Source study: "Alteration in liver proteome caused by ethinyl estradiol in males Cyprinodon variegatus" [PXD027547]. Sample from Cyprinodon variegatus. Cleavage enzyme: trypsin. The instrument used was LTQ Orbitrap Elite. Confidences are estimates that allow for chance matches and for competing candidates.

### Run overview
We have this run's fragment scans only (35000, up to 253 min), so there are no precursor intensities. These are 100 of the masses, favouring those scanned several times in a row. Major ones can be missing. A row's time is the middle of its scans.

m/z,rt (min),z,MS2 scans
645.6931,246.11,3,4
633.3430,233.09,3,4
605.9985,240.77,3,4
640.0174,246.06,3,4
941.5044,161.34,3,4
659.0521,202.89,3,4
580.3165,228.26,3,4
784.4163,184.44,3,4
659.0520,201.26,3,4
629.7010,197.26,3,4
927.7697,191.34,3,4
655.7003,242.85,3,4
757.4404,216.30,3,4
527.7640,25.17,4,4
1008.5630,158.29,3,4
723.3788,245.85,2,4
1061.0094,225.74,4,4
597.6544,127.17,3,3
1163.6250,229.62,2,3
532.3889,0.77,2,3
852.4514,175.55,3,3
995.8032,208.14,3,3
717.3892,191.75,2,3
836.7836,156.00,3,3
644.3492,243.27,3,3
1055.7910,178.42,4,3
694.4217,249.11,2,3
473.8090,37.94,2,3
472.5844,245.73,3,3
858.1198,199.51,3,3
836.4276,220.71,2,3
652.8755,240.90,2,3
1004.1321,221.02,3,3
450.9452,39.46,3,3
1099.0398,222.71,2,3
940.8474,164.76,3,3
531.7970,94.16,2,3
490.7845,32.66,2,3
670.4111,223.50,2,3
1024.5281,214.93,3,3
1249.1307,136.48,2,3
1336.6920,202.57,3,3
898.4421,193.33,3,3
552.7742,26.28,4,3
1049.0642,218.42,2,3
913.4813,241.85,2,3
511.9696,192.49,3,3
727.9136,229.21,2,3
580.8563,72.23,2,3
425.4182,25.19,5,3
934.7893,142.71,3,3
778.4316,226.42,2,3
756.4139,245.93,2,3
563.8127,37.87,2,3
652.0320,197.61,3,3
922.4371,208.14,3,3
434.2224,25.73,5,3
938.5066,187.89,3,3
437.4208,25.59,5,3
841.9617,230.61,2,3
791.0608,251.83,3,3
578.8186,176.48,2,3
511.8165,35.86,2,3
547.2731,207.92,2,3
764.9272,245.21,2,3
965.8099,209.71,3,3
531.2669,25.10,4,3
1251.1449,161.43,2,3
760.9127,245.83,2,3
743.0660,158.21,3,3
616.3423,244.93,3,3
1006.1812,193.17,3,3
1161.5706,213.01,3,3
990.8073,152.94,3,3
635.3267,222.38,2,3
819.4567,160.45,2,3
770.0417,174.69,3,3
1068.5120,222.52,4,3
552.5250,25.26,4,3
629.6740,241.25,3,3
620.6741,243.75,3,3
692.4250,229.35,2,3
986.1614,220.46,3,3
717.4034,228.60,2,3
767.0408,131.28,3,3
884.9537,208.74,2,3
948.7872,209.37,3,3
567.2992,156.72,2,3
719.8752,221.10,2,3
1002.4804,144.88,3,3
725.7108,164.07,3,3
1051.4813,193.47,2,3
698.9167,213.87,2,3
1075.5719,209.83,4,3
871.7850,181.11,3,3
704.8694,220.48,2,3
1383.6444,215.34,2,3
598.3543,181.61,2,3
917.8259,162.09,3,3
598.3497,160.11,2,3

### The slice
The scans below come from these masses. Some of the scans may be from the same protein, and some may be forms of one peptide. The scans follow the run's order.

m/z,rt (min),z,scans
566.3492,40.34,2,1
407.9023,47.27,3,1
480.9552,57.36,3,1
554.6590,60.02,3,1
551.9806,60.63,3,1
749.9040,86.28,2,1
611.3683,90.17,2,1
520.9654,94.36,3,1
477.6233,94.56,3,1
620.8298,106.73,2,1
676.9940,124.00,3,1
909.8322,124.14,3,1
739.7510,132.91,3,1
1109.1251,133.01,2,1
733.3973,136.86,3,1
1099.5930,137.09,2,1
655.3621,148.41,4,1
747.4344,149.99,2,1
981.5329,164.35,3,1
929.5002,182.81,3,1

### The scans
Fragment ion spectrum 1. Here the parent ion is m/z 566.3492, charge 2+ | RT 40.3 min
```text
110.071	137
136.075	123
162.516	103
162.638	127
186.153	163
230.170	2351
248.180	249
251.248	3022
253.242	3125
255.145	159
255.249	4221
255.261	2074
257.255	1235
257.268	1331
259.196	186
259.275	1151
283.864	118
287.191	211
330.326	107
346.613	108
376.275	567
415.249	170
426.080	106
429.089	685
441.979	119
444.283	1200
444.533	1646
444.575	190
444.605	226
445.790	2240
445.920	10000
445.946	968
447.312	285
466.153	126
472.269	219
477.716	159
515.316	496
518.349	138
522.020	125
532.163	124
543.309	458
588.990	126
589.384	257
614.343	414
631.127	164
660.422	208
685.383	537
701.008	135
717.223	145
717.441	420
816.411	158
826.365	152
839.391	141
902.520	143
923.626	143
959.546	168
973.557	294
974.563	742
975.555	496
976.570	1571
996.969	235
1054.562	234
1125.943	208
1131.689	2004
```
Possible peptides:
1) [TMT6plex]-GQGAAAAK[TMT6plex]	90%
Protein: Coiled-coil and C2 domain-containing protein 1B (A0A3Q2D0E6)
Marked peaks: 230.170 = cleaved tag, 259.196 = a1, 287.191 = b1, 376.275 = y1, 415.249 = b2, 447.312 = y2, 472.269 = b3, 515.316 = a4, 518.349 = y3, 543.309 = b4, 589.384 = y4, 614.343 = b5, 660.422 = y5, 685.383 = b6, 717.441 = y6, 1131.689 = precursor

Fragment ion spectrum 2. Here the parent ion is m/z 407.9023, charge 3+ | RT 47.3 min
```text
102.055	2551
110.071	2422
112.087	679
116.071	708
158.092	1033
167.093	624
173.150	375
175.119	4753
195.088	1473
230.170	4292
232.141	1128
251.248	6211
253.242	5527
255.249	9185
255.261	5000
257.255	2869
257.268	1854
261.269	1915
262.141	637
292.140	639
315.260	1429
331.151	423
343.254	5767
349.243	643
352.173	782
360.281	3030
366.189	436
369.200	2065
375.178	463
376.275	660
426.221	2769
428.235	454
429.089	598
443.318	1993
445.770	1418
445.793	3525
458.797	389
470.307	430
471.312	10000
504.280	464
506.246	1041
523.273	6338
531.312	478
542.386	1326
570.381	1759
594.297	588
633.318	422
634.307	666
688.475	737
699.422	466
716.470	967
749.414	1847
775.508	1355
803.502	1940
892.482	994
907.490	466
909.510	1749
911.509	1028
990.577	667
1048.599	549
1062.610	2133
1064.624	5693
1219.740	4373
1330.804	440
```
Possible peptides:
1) [TMT6plex]-LQVEPGHGR	99%
Protein: Dihydropyrimidinase (A0A3Q2CQB2)
Marked peaks: 102.055 = imm. E, 110.071 = imm. H, 112.087 = imm. R-NH3, 158.092 = y1-NH3, 175.119 = y1, 230.170 = cleaved tag, 232.141 = y2, 262.141 = y5++, 292.140 = internal-PGH, 315.260 = a1, 343.254 = b1, 352.173 = y3-NH3, 369.200 = y3, 426.221 = y4, 443.318 = a2, 471.312 = b2, 506.246 = y5-NH3, 523.273 = y5, 542.386 = a3, 570.381 = b3, 634.307 = y6-H2O, 699.422 = b4

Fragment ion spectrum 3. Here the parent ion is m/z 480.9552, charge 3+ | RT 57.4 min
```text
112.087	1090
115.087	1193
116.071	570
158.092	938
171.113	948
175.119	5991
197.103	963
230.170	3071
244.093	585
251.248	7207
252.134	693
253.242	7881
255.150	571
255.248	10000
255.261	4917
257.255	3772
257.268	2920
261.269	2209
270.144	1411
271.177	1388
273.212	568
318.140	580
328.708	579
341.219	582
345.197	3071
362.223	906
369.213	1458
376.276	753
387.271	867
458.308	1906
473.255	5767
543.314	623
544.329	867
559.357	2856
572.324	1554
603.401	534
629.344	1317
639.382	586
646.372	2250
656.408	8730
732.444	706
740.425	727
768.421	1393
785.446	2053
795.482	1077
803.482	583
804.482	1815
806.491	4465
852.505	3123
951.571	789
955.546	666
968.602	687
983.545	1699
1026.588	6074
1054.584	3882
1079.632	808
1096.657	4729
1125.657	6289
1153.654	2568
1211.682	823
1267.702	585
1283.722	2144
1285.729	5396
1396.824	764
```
Possible peptides:
1) [TMT6plex]-DQVGRPTAVIR	99%
Protein: Dihydropyrimidinase (A0A3Q2CQB2)
Marked peaks: 112.087 = imm. R-NH3, 158.092 = y1-NH3, 175.119 = y1, 230.170 = cleaved tag, 252.134 = internal-PTA-H2O, 270.144 = internal-PTA, 271.177 = y2-NH3, 328.708 = y6++, 345.197 = b1, 369.213 = internal-PTAV, 387.271 = y3, 458.308 = y4, 473.255 = b2, 544.329 = a3, 559.357 = y5, 572.324 = b3, 629.344 = b4, 639.382 = y6-NH3, 656.408 = y6, 768.421 = b5-NH3, 785.446 = b5, 795.482 = y7-NH3, 852.505 = y8-NH3, 951.571 = y9-NH3, 955.546 = a7, 968.602 = y9, 983.545 = b7, 1026.588 = a8, 1054.584 = b8, 1079.632 = y10-NH3, 1096.657 = y10, 1125.657 = a9, 1153.654 = b9

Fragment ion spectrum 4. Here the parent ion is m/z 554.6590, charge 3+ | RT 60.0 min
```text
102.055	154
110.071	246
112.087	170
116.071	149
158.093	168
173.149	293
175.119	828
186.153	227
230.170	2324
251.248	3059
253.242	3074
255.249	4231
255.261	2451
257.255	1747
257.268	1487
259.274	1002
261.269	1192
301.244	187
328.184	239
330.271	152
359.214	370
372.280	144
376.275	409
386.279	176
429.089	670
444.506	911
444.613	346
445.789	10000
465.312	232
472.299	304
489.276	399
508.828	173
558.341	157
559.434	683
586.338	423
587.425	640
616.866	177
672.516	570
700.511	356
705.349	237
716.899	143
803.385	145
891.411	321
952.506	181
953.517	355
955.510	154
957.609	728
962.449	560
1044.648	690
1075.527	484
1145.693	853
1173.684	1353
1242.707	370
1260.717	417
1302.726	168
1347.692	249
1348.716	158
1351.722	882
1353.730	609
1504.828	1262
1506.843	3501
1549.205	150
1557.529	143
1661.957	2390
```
Possible peptides:
1) [TMT6plex]-K[TMT6plex]LAGESESNLR	99%
Protein: Transitional endoplasmic reticulum ATPase (A0A3Q2CVW5)
Marked peaks: 102.055 = imm. E, 112.087 = imm. R-NH3, 158.093 = y1-NH3, 175.119 = y1, 230.170 = cleaved tag, 386.279 = b3++, 489.276 = y4, 559.434 = a1, 587.425 = b1, 672.516 = a2, 700.511 = b2, 705.349 = y6, 891.411 = y8, 957.609 = b5, 962.449 = y9, 1044.648 = b6, 1075.527 = y10, 1145.693 = a7, 1173.684 = b7, 1242.707 = b8-H2O, 1260.717 = b8, 1661.957 = precursor

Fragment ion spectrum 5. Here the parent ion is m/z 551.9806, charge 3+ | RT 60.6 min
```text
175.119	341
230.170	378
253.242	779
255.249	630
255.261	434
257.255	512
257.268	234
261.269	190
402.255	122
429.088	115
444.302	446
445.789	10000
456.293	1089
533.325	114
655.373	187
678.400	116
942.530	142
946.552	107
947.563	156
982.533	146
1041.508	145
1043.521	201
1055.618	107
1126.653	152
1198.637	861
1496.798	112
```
Possible peptides:
1) [TMT6plex]-ATNRPNSIDPALR	80%
2) anything else	20%
Protein: Transitional endoplasmic reticulum ATPase (A0A3Q2CVW5), if the peptide is right
Marked peaks: 175.119 = y1, 230.170 = cleaved tag, 402.255 = b2, 456.293 = y4, 655.373 = b4-NH3, 982.533 = y9, 1198.637 = b9

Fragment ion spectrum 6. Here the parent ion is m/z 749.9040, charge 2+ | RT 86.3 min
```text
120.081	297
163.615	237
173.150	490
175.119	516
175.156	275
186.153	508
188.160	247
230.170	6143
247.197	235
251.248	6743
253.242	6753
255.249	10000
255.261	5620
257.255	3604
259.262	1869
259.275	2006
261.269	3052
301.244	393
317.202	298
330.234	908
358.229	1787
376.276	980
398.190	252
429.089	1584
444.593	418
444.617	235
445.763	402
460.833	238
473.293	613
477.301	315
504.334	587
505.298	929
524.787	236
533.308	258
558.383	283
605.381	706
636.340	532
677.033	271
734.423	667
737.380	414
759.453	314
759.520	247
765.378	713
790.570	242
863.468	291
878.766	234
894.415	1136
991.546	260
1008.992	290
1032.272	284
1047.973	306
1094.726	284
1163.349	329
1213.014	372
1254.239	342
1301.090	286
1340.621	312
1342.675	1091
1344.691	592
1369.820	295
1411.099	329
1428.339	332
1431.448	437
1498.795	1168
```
Possible peptides:
1) [TMT6plex]-QFMEETQK[TMT6plex]	90%
Protein: Hyaluronidase (A0A3Q2CIJ5)
Marked peaks: 120.081 = imm. F, 230.170 = cleaved tag, 330.234 = a1, 358.229 = b1, 376.276 = y1, 477.301 = a2, 504.334 = y2, 505.298 = b2, 605.381 = y3, 636.340 = b3, 734.423 = y4, 737.380 = a4, 765.378 = b4, 863.468 = y5, 894.415 = b5, 1498.795 = precursor

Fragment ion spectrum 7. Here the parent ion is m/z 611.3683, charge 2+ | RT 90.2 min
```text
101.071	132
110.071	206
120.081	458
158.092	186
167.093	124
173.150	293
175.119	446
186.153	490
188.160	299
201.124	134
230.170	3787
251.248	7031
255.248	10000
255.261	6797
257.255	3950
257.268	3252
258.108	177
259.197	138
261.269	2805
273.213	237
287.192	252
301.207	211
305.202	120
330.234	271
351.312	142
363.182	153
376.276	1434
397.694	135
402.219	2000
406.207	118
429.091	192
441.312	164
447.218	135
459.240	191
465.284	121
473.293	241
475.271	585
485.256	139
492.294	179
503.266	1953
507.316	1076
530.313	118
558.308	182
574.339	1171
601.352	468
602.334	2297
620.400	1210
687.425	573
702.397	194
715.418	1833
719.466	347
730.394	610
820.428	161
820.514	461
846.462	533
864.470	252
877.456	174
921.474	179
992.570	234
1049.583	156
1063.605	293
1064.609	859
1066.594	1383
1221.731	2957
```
Possible peptides:
1) [TMT6plex]-GDTVLMK[TMT6plex]	98%
Protein: Transitional endoplasmic reticulum ATPase (A0A3Q2CVW5)
Marked peaks: 230.170 = cleaved tag, 259.197 = a1, 287.192 = b1, 376.276 = y1, 402.219 = b2, 475.271 = a3, 485.256 = b3-H2O, 503.266 = b3, 507.316 = y2, 574.339 = a4, 602.334 = b4, 620.400 = y3, 687.425 = a5, 715.418 = b5, 719.466 = y4, 820.514 = y5, 846.462 = b6, 1221.731 = precursor

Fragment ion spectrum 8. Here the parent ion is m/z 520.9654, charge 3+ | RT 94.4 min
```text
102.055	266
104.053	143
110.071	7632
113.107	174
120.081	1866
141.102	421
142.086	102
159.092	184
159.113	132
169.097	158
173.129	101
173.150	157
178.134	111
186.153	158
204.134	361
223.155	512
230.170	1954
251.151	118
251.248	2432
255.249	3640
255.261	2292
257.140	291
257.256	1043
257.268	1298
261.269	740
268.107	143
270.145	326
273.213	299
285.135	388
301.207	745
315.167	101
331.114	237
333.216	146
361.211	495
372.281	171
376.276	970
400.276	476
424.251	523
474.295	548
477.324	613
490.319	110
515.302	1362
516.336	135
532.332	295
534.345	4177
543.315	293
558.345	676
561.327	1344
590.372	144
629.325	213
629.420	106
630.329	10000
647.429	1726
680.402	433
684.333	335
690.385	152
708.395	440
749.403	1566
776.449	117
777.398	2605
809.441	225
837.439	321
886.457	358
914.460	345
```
Possible peptides:
1) [TMT6plex]-AVDDFHIGTK[TMT6plex]	99%
Protein: Dihydropyrimidinase (A0A3Q2CQB2)
Marked peaks: 110.071 = imm. H, 120.081 = imm. F, 223.155 = internal-HI-CO, 230.170 = cleaved tag, 251.151 = internal-HI, 257.140 = internal-FH-CO, 273.213 = a1, 285.135 = internal-FH, 301.207 = b1, 372.281 = a2, 376.276 = y1, 400.276 = b2, 477.324 = y2, 515.302 = b3, 516.336 = y3-H2O, 534.345 = y3, 629.420 = y4-H2O, 630.329 = b4, 647.429 = y4, 749.403 = a5, 777.398 = b5, 886.457 = a6, 914.460 = b6

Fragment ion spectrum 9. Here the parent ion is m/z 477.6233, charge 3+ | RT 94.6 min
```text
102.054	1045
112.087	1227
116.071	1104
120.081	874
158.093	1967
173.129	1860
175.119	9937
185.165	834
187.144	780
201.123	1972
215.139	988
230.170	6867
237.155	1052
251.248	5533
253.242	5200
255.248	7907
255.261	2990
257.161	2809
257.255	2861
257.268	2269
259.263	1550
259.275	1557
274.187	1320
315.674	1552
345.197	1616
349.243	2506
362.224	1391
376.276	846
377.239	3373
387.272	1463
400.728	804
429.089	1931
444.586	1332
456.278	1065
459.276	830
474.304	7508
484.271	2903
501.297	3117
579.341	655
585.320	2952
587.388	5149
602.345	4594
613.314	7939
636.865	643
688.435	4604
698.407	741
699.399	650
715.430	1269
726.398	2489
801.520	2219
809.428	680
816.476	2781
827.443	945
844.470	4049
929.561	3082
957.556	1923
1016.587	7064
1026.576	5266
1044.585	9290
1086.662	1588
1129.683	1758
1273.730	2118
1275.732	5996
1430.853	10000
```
Possible peptides:
1) [TMT6plex]-DRELTLSLVR	99%
Protein: (S)-2-hydroxy-acid oxidase (A0A3Q2CDN7)
Marked peaks: 102.054 = imm. E, 112.087 = imm. R-NH3, 158.093 = y1-NH3, 173.129 = internal-LS-CO, 175.119 = y1, 187.144 = internal-LT-CO, 201.123 = internal-LS, 215.139 = internal-LT, 230.170 = cleaved tag, 257.161 = y2-NH3, 274.187 = y2, 315.674 = b3++, 345.197 = b1, 387.272 = y3, 474.304 = y4, 484.271 = b2-NH3, 501.297 = b2, 579.341 = b8++, 587.388 = y5, 602.345 = a3, 613.314 = b3-NH3, 688.435 = y6, 726.398 = b4-NH3, 801.520 = y7, 816.476 = a5, 827.443 = b5-NH3, 844.470 = b5, 929.561 = a6, 957.556 = b6, 1016.587 = a7, 1026.576 = b7-H2O, 1044.585 = b7, 1086.662 = y9, 1430.853 = precursor

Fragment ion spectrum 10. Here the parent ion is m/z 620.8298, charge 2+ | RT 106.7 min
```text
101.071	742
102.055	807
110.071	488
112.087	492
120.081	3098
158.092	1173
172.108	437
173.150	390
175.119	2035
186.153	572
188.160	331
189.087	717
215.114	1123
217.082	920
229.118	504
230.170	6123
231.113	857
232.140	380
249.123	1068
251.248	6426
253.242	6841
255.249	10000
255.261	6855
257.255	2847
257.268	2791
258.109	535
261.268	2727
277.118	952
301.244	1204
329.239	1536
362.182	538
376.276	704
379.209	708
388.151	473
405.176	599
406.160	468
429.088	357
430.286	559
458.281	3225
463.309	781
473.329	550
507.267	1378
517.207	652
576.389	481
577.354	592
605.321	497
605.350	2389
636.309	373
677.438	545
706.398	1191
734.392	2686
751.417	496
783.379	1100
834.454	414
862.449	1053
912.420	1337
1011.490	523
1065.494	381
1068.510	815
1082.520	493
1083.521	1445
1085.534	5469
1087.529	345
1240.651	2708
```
Possible peptides:
1) [TMT6plex]-VEFEQFGR	99%
Protein: Hyaluronidase (A0A3Q2CIJ5)
Marked peaks: 101.071 = imm. Q, 102.055 = imm. E, 112.087 = imm. R-NH3, 120.081 = imm. F, 158.092 = y1-NH3, 175.119 = y1, 215.114 = y2-NH3, 230.170 = cleaved tag, 232.140 = y2, 301.244 = a1, 329.239 = b1, 362.182 = y3-NH3, 379.209 = y3, 388.151 = internal-EFE-H2O, 405.176 = internal-FEQ, 406.160 = internal-EFE, 430.286 = a2, 458.281 = b2, 507.267 = y4, 577.354 = a3, 605.350 = b3, 636.309 = y5, 706.398 = a4, 734.392 = b4, 783.379 = y6, 834.454 = a5, 862.449 = b5, 912.420 = y7, 1240.651 = precursor

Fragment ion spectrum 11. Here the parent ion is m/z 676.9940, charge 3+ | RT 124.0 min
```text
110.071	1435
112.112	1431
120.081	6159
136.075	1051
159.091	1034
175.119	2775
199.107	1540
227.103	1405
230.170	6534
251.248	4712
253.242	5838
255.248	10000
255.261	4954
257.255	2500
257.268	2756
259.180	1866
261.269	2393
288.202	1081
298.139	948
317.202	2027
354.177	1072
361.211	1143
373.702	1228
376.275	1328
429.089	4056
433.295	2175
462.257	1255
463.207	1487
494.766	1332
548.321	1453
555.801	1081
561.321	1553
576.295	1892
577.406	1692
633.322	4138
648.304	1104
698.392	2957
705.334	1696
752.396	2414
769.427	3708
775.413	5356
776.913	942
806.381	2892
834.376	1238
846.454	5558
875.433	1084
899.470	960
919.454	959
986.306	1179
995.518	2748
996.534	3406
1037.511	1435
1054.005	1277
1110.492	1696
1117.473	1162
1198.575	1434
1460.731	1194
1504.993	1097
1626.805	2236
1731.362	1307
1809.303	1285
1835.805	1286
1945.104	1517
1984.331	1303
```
Possible peptides:
1) [TMT6plex]-MTNGFSGADLTEIC[Carbamidomethyl]QR	99%
Protein: Transitional endoplasmic reticulum ATPase (A0A3Q2CVW5)
Marked peaks: 120.081 = imm. F, 175.119 = y1, 230.170 = cleaved tag, 361.211 = b1, 462.257 = b2, 463.207 = y3, 576.295 = b3, 633.322 = b4, 705.334 = y5, 806.381 = y6
Apparently also in the isolation window: [TMT6plex]-SPFDVAVSPEAGPQQIR, charge 3, m/z 676.36; its peaks: 288.202 = y2, 561.321 = b3, 698.392 = y6, 769.427 = y7, 775.413 = b5, 846.454 = b6, 995.518 = y9

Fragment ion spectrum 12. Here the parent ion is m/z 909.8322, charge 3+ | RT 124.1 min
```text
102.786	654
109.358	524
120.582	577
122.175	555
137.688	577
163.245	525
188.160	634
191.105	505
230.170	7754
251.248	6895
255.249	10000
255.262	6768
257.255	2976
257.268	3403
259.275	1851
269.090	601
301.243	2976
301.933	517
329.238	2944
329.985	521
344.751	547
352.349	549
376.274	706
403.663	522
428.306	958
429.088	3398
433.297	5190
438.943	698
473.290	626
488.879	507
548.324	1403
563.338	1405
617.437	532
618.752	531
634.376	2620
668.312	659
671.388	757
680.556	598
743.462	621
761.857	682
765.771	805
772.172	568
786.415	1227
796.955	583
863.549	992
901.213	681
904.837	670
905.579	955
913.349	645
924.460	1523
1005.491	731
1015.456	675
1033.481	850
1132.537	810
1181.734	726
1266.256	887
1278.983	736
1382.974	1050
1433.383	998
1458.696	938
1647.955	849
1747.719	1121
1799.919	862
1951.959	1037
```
Possible peptides:
1) [TMT6plex]-VVNEDC[Carbamidomethyl]SVISDVYIK[TMT6plex]N[Deamidated]GK[TMT6plex]	99%
Protein: Dihydropyrimidinase (A0A3Q2CQB2)
Marked peaks: 230.170 = cleaved tag, 301.243 = a1, 329.238 = b1, 376.274 = y1, 428.306 = b2, 433.297 = y2, 548.324 = y3, 671.388 = b4, 786.415 = b5, 905.579 = y4, 1015.456 = b7-H2O, 1033.481 = b7, 1132.537 = b8, 1181.734 = y6

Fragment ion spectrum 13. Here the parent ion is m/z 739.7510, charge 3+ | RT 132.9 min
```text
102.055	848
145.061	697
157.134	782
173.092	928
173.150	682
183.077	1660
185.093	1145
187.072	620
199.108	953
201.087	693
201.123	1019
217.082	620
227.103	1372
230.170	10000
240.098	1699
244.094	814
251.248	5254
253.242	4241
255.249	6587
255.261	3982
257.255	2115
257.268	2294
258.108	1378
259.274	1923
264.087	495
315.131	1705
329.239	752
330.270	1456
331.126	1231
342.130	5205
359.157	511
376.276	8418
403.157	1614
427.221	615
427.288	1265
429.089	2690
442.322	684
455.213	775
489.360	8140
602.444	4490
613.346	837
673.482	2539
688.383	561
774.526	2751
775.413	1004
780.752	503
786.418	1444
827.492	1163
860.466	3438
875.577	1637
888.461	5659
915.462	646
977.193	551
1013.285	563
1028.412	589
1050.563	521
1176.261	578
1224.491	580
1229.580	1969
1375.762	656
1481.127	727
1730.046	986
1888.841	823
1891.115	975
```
Possible peptides:
1) [Acetyl]-ASGGESK[TMT6plex]PEDLTTAILK[TMT6plex]	99%
Protein: Transitional endoplasmic reticulum ATPase (A0A3Q2CVW5)
Marked peaks: 102.055 = imm. E, 173.092 = a2, 183.077 = b2-H2O, 201.087 = b2, 230.170 = cleaved tag, 240.098 = b3-H2O, 244.094 = internal-GGE, 258.108 = b3, 315.131 = b4, 331.126 = internal-SGGE, 342.130 = internal-PED, 376.276 = y1, 455.213 = internal-PEDL, 489.360 = y2, 602.444 = y3, 673.482 = y4, 774.526 = y5, 860.466 = a7, 875.577 = y6, 888.461 = b7, 1229.580 = b10

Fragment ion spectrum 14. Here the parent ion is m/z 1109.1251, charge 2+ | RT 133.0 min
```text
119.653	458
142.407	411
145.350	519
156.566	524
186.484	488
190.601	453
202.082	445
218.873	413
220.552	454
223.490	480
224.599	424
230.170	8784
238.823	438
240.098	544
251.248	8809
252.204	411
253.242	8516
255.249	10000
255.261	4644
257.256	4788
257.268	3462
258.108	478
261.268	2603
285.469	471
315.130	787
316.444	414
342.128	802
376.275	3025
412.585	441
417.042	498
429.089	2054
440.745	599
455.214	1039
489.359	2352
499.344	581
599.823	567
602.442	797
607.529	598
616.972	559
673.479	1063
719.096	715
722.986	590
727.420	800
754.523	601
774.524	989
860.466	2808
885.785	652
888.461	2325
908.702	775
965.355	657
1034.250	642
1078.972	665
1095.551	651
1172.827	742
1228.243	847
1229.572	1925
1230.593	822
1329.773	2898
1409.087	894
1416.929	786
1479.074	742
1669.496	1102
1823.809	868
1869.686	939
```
The same neutral mass as scan 13, in a different charge state and at about the same time. Shared peaks include that scan's b4, b7, b10, y1, y2, y3, y4 and y5.
Possible peptides:
1) [Acetyl]-ASGGESK[TMT6plex]PEDLTTAILK[TMT6plex]	99%
Protein: Transitional endoplasmic reticulum ATPase (A0A3Q2CVW5)
Marked peaks: 230.170 = cleaved tag, 240.098 = b3-H2O, 258.108 = b3, 315.130 = b4, 376.275 = y1, 489.359 = y2, 602.442 = y3, 673.479 = y4, 774.524 = y5, 860.466 = a7, 888.461 = b7, 1229.572 = b10, 1329.773 = y10

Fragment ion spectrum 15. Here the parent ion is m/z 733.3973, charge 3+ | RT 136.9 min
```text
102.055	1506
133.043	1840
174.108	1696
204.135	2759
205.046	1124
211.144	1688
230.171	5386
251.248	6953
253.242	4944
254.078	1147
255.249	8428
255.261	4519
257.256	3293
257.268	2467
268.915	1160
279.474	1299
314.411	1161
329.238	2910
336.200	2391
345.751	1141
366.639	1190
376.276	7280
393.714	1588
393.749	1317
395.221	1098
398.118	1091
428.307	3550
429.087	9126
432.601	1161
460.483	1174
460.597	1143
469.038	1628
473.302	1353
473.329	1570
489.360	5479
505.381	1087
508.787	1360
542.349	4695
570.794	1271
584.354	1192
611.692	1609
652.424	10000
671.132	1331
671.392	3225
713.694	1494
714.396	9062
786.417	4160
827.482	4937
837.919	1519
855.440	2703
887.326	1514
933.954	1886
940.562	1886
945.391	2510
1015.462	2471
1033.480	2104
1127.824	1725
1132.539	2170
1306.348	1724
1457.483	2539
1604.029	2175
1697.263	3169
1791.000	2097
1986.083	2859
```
Against scan 12, the neutral mass is about 529.30 Da lighter. Shared peaks include scan 12's b1, b2, b4, b5, b7, b8 and y1. Moved by the same mass: scan 12's y6 to 652.424 (y3 here).
Possible peptides:
1) [TMT6plex]-VVNEDC[Carbamidomethyl]SVISDVYIK[TMT6plex]	99%
Protein: Dihydropyrimidinase (A0A3Q2CQB2)
Marked peaks: 102.055 = imm. E, 133.043 = imm. C(cam), 230.171 = cleaved tag, 329.238 = b1, 376.276 = y1, 428.307 = b2, 489.360 = y2, 542.349 = b3, 652.424 = y3, 671.392 = b4, 786.417 = b5, 1015.462 = b7-H2O, 1033.480 = b7, 1132.539 = b8

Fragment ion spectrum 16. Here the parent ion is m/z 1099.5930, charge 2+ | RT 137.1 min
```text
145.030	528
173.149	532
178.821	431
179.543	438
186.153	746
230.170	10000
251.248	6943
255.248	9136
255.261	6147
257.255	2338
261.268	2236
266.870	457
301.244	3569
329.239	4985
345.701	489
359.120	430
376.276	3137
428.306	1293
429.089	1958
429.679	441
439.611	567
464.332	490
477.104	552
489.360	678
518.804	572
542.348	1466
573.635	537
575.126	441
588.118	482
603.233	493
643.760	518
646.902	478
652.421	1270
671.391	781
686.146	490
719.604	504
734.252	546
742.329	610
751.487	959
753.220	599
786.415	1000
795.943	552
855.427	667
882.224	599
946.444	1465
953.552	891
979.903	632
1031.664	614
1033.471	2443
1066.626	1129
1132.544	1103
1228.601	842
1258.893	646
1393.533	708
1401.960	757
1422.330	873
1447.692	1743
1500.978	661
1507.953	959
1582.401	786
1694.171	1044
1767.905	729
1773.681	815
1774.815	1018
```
Same neutral mass as scan 15, in a different charge state and at about the same time. Shared peaks include scan 15's b3, b4, b5, b7, b8, y1, y2 and y3.
Possible peptides:
1) [TMT6plex]-VVNEDC[Carbamidomethyl]SVISDVYIK[TMT6plex]	99%
Protein: Dihydropyrimidinase (A0A3Q2CQB2)
Marked peaks: 230.170 = cleaved tag, 301.244 = a1, 329.239 = b1, 359.120 = internal-NED, 376.276 = y1, 428.306 = b2, 489.360 = y2, 542.348 = b3, 652.421 = y3, 671.391 = b4, 751.487 = y4, 786.415 = b5, 946.444 = b6, 953.552 = y6, 1033.471 = b7, 1066.626 = y7, 1132.544 = b8, 1228.601 = b9-NH3, 1447.692 = b11

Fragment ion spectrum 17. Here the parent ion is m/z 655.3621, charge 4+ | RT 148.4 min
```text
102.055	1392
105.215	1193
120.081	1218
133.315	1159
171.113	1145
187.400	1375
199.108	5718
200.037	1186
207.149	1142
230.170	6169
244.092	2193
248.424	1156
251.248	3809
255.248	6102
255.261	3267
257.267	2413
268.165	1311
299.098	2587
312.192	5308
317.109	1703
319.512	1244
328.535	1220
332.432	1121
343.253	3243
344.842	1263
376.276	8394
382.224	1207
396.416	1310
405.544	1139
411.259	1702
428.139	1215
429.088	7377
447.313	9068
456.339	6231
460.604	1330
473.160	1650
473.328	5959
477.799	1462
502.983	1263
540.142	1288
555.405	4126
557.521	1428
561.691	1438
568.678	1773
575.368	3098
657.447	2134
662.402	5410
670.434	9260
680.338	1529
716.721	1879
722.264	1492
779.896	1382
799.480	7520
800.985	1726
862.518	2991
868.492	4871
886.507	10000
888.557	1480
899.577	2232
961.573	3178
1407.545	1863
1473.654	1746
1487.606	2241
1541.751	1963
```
Possible peptides:
1) [TMT6plex]-LIVDESINEDNSVVSLSQAK[TMT6plex]	99%
Protein: Transitional endoplasmic reticulum ATPase (A0A3Q2CVW5)
Marked peaks: 102.055 = imm. E, 230.170 = cleaved tag, 244.092 = internal-NE, 299.098 = internal-DNS-H2O, 317.109 = internal-DNS, 343.253 = b1, 376.276 = y1, 447.313 = y2, 456.339 = b2, 473.160 = internal-NEDN, 555.405 = b3, 575.368 = y3, 662.402 = y4, 670.434 = b4, 799.480 = b5, 862.518 = y6, 868.492 = b6-H2O, 886.507 = b6, 1541.751 = b12-NH3

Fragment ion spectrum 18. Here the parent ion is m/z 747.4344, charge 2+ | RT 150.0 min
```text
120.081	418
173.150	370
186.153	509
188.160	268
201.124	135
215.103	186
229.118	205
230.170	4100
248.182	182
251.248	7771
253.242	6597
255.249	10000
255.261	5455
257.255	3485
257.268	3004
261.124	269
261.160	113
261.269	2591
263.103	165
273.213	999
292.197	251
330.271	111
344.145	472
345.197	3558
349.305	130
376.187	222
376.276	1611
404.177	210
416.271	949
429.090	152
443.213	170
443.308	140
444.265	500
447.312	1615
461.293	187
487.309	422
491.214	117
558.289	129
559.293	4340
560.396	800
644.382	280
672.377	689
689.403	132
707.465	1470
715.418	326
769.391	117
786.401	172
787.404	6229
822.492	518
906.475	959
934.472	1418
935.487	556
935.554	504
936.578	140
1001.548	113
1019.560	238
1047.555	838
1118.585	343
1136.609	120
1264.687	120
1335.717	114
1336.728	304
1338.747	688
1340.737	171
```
Possible peptides:
1) [TMT6plex]-DVDLDFLAK[TMT6plex]	99%
Protein: Transitional endoplasmic reticulum ATPase (A0A3Q2CVW5)
Marked peaks: 120.081 = imm. F, 230.170 = cleaved tag, 344.145 = internal-DLD, 345.197 = b1, 376.187 = internal-LDF, 376.276 = y1, 416.271 = a2, 443.213 = internal-VDLD, 444.265 = b2, 447.312 = y2, 491.214 = internal-DLDF, 559.293 = b3, 560.396 = y3, 644.382 = a4, 672.377 = b4, 707.465 = y4, 769.391 = b5-H2O, 787.404 = b5, 822.492 = y5, 906.475 = a6, 934.472 = b6, 1019.560 = a7, 1047.555 = b7, 1118.585 = b8

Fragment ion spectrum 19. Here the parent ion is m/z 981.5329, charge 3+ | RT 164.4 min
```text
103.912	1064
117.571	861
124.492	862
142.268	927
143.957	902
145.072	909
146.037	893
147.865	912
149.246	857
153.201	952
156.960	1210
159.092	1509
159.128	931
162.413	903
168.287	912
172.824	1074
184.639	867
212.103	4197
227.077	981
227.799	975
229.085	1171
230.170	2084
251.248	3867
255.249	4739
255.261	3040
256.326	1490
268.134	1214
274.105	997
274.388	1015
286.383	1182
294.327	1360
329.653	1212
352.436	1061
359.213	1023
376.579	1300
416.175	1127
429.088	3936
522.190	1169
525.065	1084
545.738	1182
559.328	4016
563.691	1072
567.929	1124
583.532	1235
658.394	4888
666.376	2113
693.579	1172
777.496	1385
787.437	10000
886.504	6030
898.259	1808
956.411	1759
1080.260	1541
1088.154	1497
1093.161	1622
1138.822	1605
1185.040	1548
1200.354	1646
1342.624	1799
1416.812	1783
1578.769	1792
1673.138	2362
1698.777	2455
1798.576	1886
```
Possible peptides:
1) [TMT6plex]-ETVVEVPNITWDDIGGLEDVK[TMT6plex]R	60%
2) anything else	40%
Protein: Transitional endoplasmic reticulum ATPase (A0A3Q2CVW5), if the peptide is right
Marked peaks: 159.092 = imm. W, 230.170 = cleaved tag, 359.213 = b1, 559.328 = b3, 658.394 = b4, 787.437 = b5, 886.504 = b6

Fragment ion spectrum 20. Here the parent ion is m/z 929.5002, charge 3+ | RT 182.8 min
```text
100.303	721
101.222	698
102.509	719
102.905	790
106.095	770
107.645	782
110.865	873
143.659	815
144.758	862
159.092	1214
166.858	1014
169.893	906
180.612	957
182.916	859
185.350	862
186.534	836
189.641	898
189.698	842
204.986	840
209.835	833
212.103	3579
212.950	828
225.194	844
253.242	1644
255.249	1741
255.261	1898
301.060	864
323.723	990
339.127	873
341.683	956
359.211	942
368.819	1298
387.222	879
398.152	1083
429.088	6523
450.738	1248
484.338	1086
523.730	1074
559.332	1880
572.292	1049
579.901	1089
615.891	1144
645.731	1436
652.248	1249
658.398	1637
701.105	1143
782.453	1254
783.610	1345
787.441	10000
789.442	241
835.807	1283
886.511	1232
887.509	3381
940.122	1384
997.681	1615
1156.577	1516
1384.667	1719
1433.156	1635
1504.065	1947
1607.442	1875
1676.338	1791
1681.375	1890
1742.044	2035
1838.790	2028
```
Possible peptides:
1) [TMT6plex]-ETVVEVPNITWDDIGGLEDVK[TMT6plex]	55%
2) anything else	45%
Protein: Transitional endoplasmic reticulum ATPase (A0A3Q2CVW5), if the peptide is right
Marked peaks: 159.092 = imm. W, 359.211 = b1, 559.332 = b3, 658.398 = b4, 787.441 = b5, 886.511 = b6

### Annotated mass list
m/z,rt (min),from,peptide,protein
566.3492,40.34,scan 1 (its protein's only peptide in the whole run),[TMT6plex]-GQGAAAAK[TMT6plex],Coiled-coil and C2 domain-containing protein 1B (A0A3Q2D0E6) (rests on one peptide)
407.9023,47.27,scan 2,[TMT6plex]-LQVEPGHGR,Dihydropyrimidinase (A0A3Q2CQB2)
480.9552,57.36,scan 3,[TMT6plex]-DQVGRPTAVIR,Dihydropyrimidinase (A0A3Q2CQB2)
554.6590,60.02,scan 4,[TMT6plex]-K[TMT6plex]LAGESESNLR,Transitional endoplasmic reticulum ATPase (A0A3Q2CVW5)
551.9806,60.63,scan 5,[TMT6plex]-ATNRPNSIDPALR (uncertain),"Transitional endoplasmic reticulum ATPase (A0A3Q2CVW5), if the peptide is right"
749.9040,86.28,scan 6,[TMT6plex]-QFMEETQK[TMT6plex],Hyaluronidase (A0A3Q2CIJ5)
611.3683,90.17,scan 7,[TMT6plex]-GDTVLMK[TMT6plex],Transitional endoplasmic reticulum ATPase (A0A3Q2CVW5)
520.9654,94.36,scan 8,[TMT6plex]-AVDDFHIGTK[TMT6plex],Dihydropyrimidinase (A0A3Q2CQB2)
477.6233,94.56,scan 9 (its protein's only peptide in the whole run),[TMT6plex]-DRELTLSLVR,(S)-2-hydroxy-acid oxidase (A0A3Q2CDN7) (rests on one peptide)
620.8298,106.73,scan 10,[TMT6plex]-VEFEQFGR,Hyaluronidase (A0A3Q2CIJ5)
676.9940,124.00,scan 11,[TMT6plex]-MTNGFSGADLTEIC[Carbamidomethyl]QR,Transitional endoplasmic reticulum ATPase (A0A3Q2CVW5)
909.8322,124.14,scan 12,[TMT6plex]-VVNEDC[Carbamidomethyl]SVISDVYIK[TMT6plex]N[Deamidated]GK[TMT6plex],Dihydropyrimidinase (A0A3Q2CQB2)
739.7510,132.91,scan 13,[Acetyl]-ASGGESK[TMT6plex]PEDLTTAILK[TMT6plex],Transitional endoplasmic reticulum ATPase (A0A3Q2CVW5)
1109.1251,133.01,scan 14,[Acetyl]-ASGGESK[TMT6plex]PEDLTTAILK[TMT6plex],Transitional endoplasmic reticulum ATPase (A0A3Q2CVW5)
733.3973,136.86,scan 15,[TMT6plex]-VVNEDC[Carbamidomethyl]SVISDVYIK[TMT6plex],Dihydropyrimidinase (A0A3Q2CQB2)
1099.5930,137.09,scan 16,[TMT6plex]-VVNEDC[Carbamidomethyl]SVISDVYIK[TMT6plex],Dihydropyrimidinase (A0A3Q2CQB2)
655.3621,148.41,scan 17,[TMT6plex]-LIVDESINEDNSVVSLSQAK[TMT6plex],Transitional endoplasmic reticulum ATPase (A0A3Q2CVW5)
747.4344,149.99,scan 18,[TMT6plex]-DVDLDFLAK[TMT6plex],Transitional endoplasmic reticulum ATPase (A0A3Q2CVW5)
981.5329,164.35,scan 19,[TMT6plex]-ETVVEVPNITWDDIGGLEDVK[TMT6plex]R (uncertain),"Transitional endoplasmic reticulum ATPase (A0A3Q2CVW5), if the peptide is right"
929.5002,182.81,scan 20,[TMT6plex]-ETVVEVPNITWDDIGGLEDVK[TMT6plex] (uncertain),"Transitional endoplasmic reticulum ATPase (A0A3Q2CVW5), if the peptide is right"

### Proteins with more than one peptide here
- Scans 2, 3, 8, 12, 15 and 16: 5 peptides of Dihydropyrimidinase (A0A3Q2CQB2). These scans cover residues 14-31, 75-84, 449-457 and 476-486 of its 496 residues.
- Scans 4, 7, 11, 13, 14, 17 and 18: 6 peptides of Transitional endoplasmic reticulum ATPase (A0A3Q2CVW5). These scans cover residues 2-18, 26-45, 54-60, 277-287 and 669-693 of its 806 residues. Scans 5, 19 and 20 may belong here too.
- Scans 6 and 10: 2 peptides of Hyaluronidase (A0A3Q2CIJ5). These scans cover residues 173-188 of its 437 residues.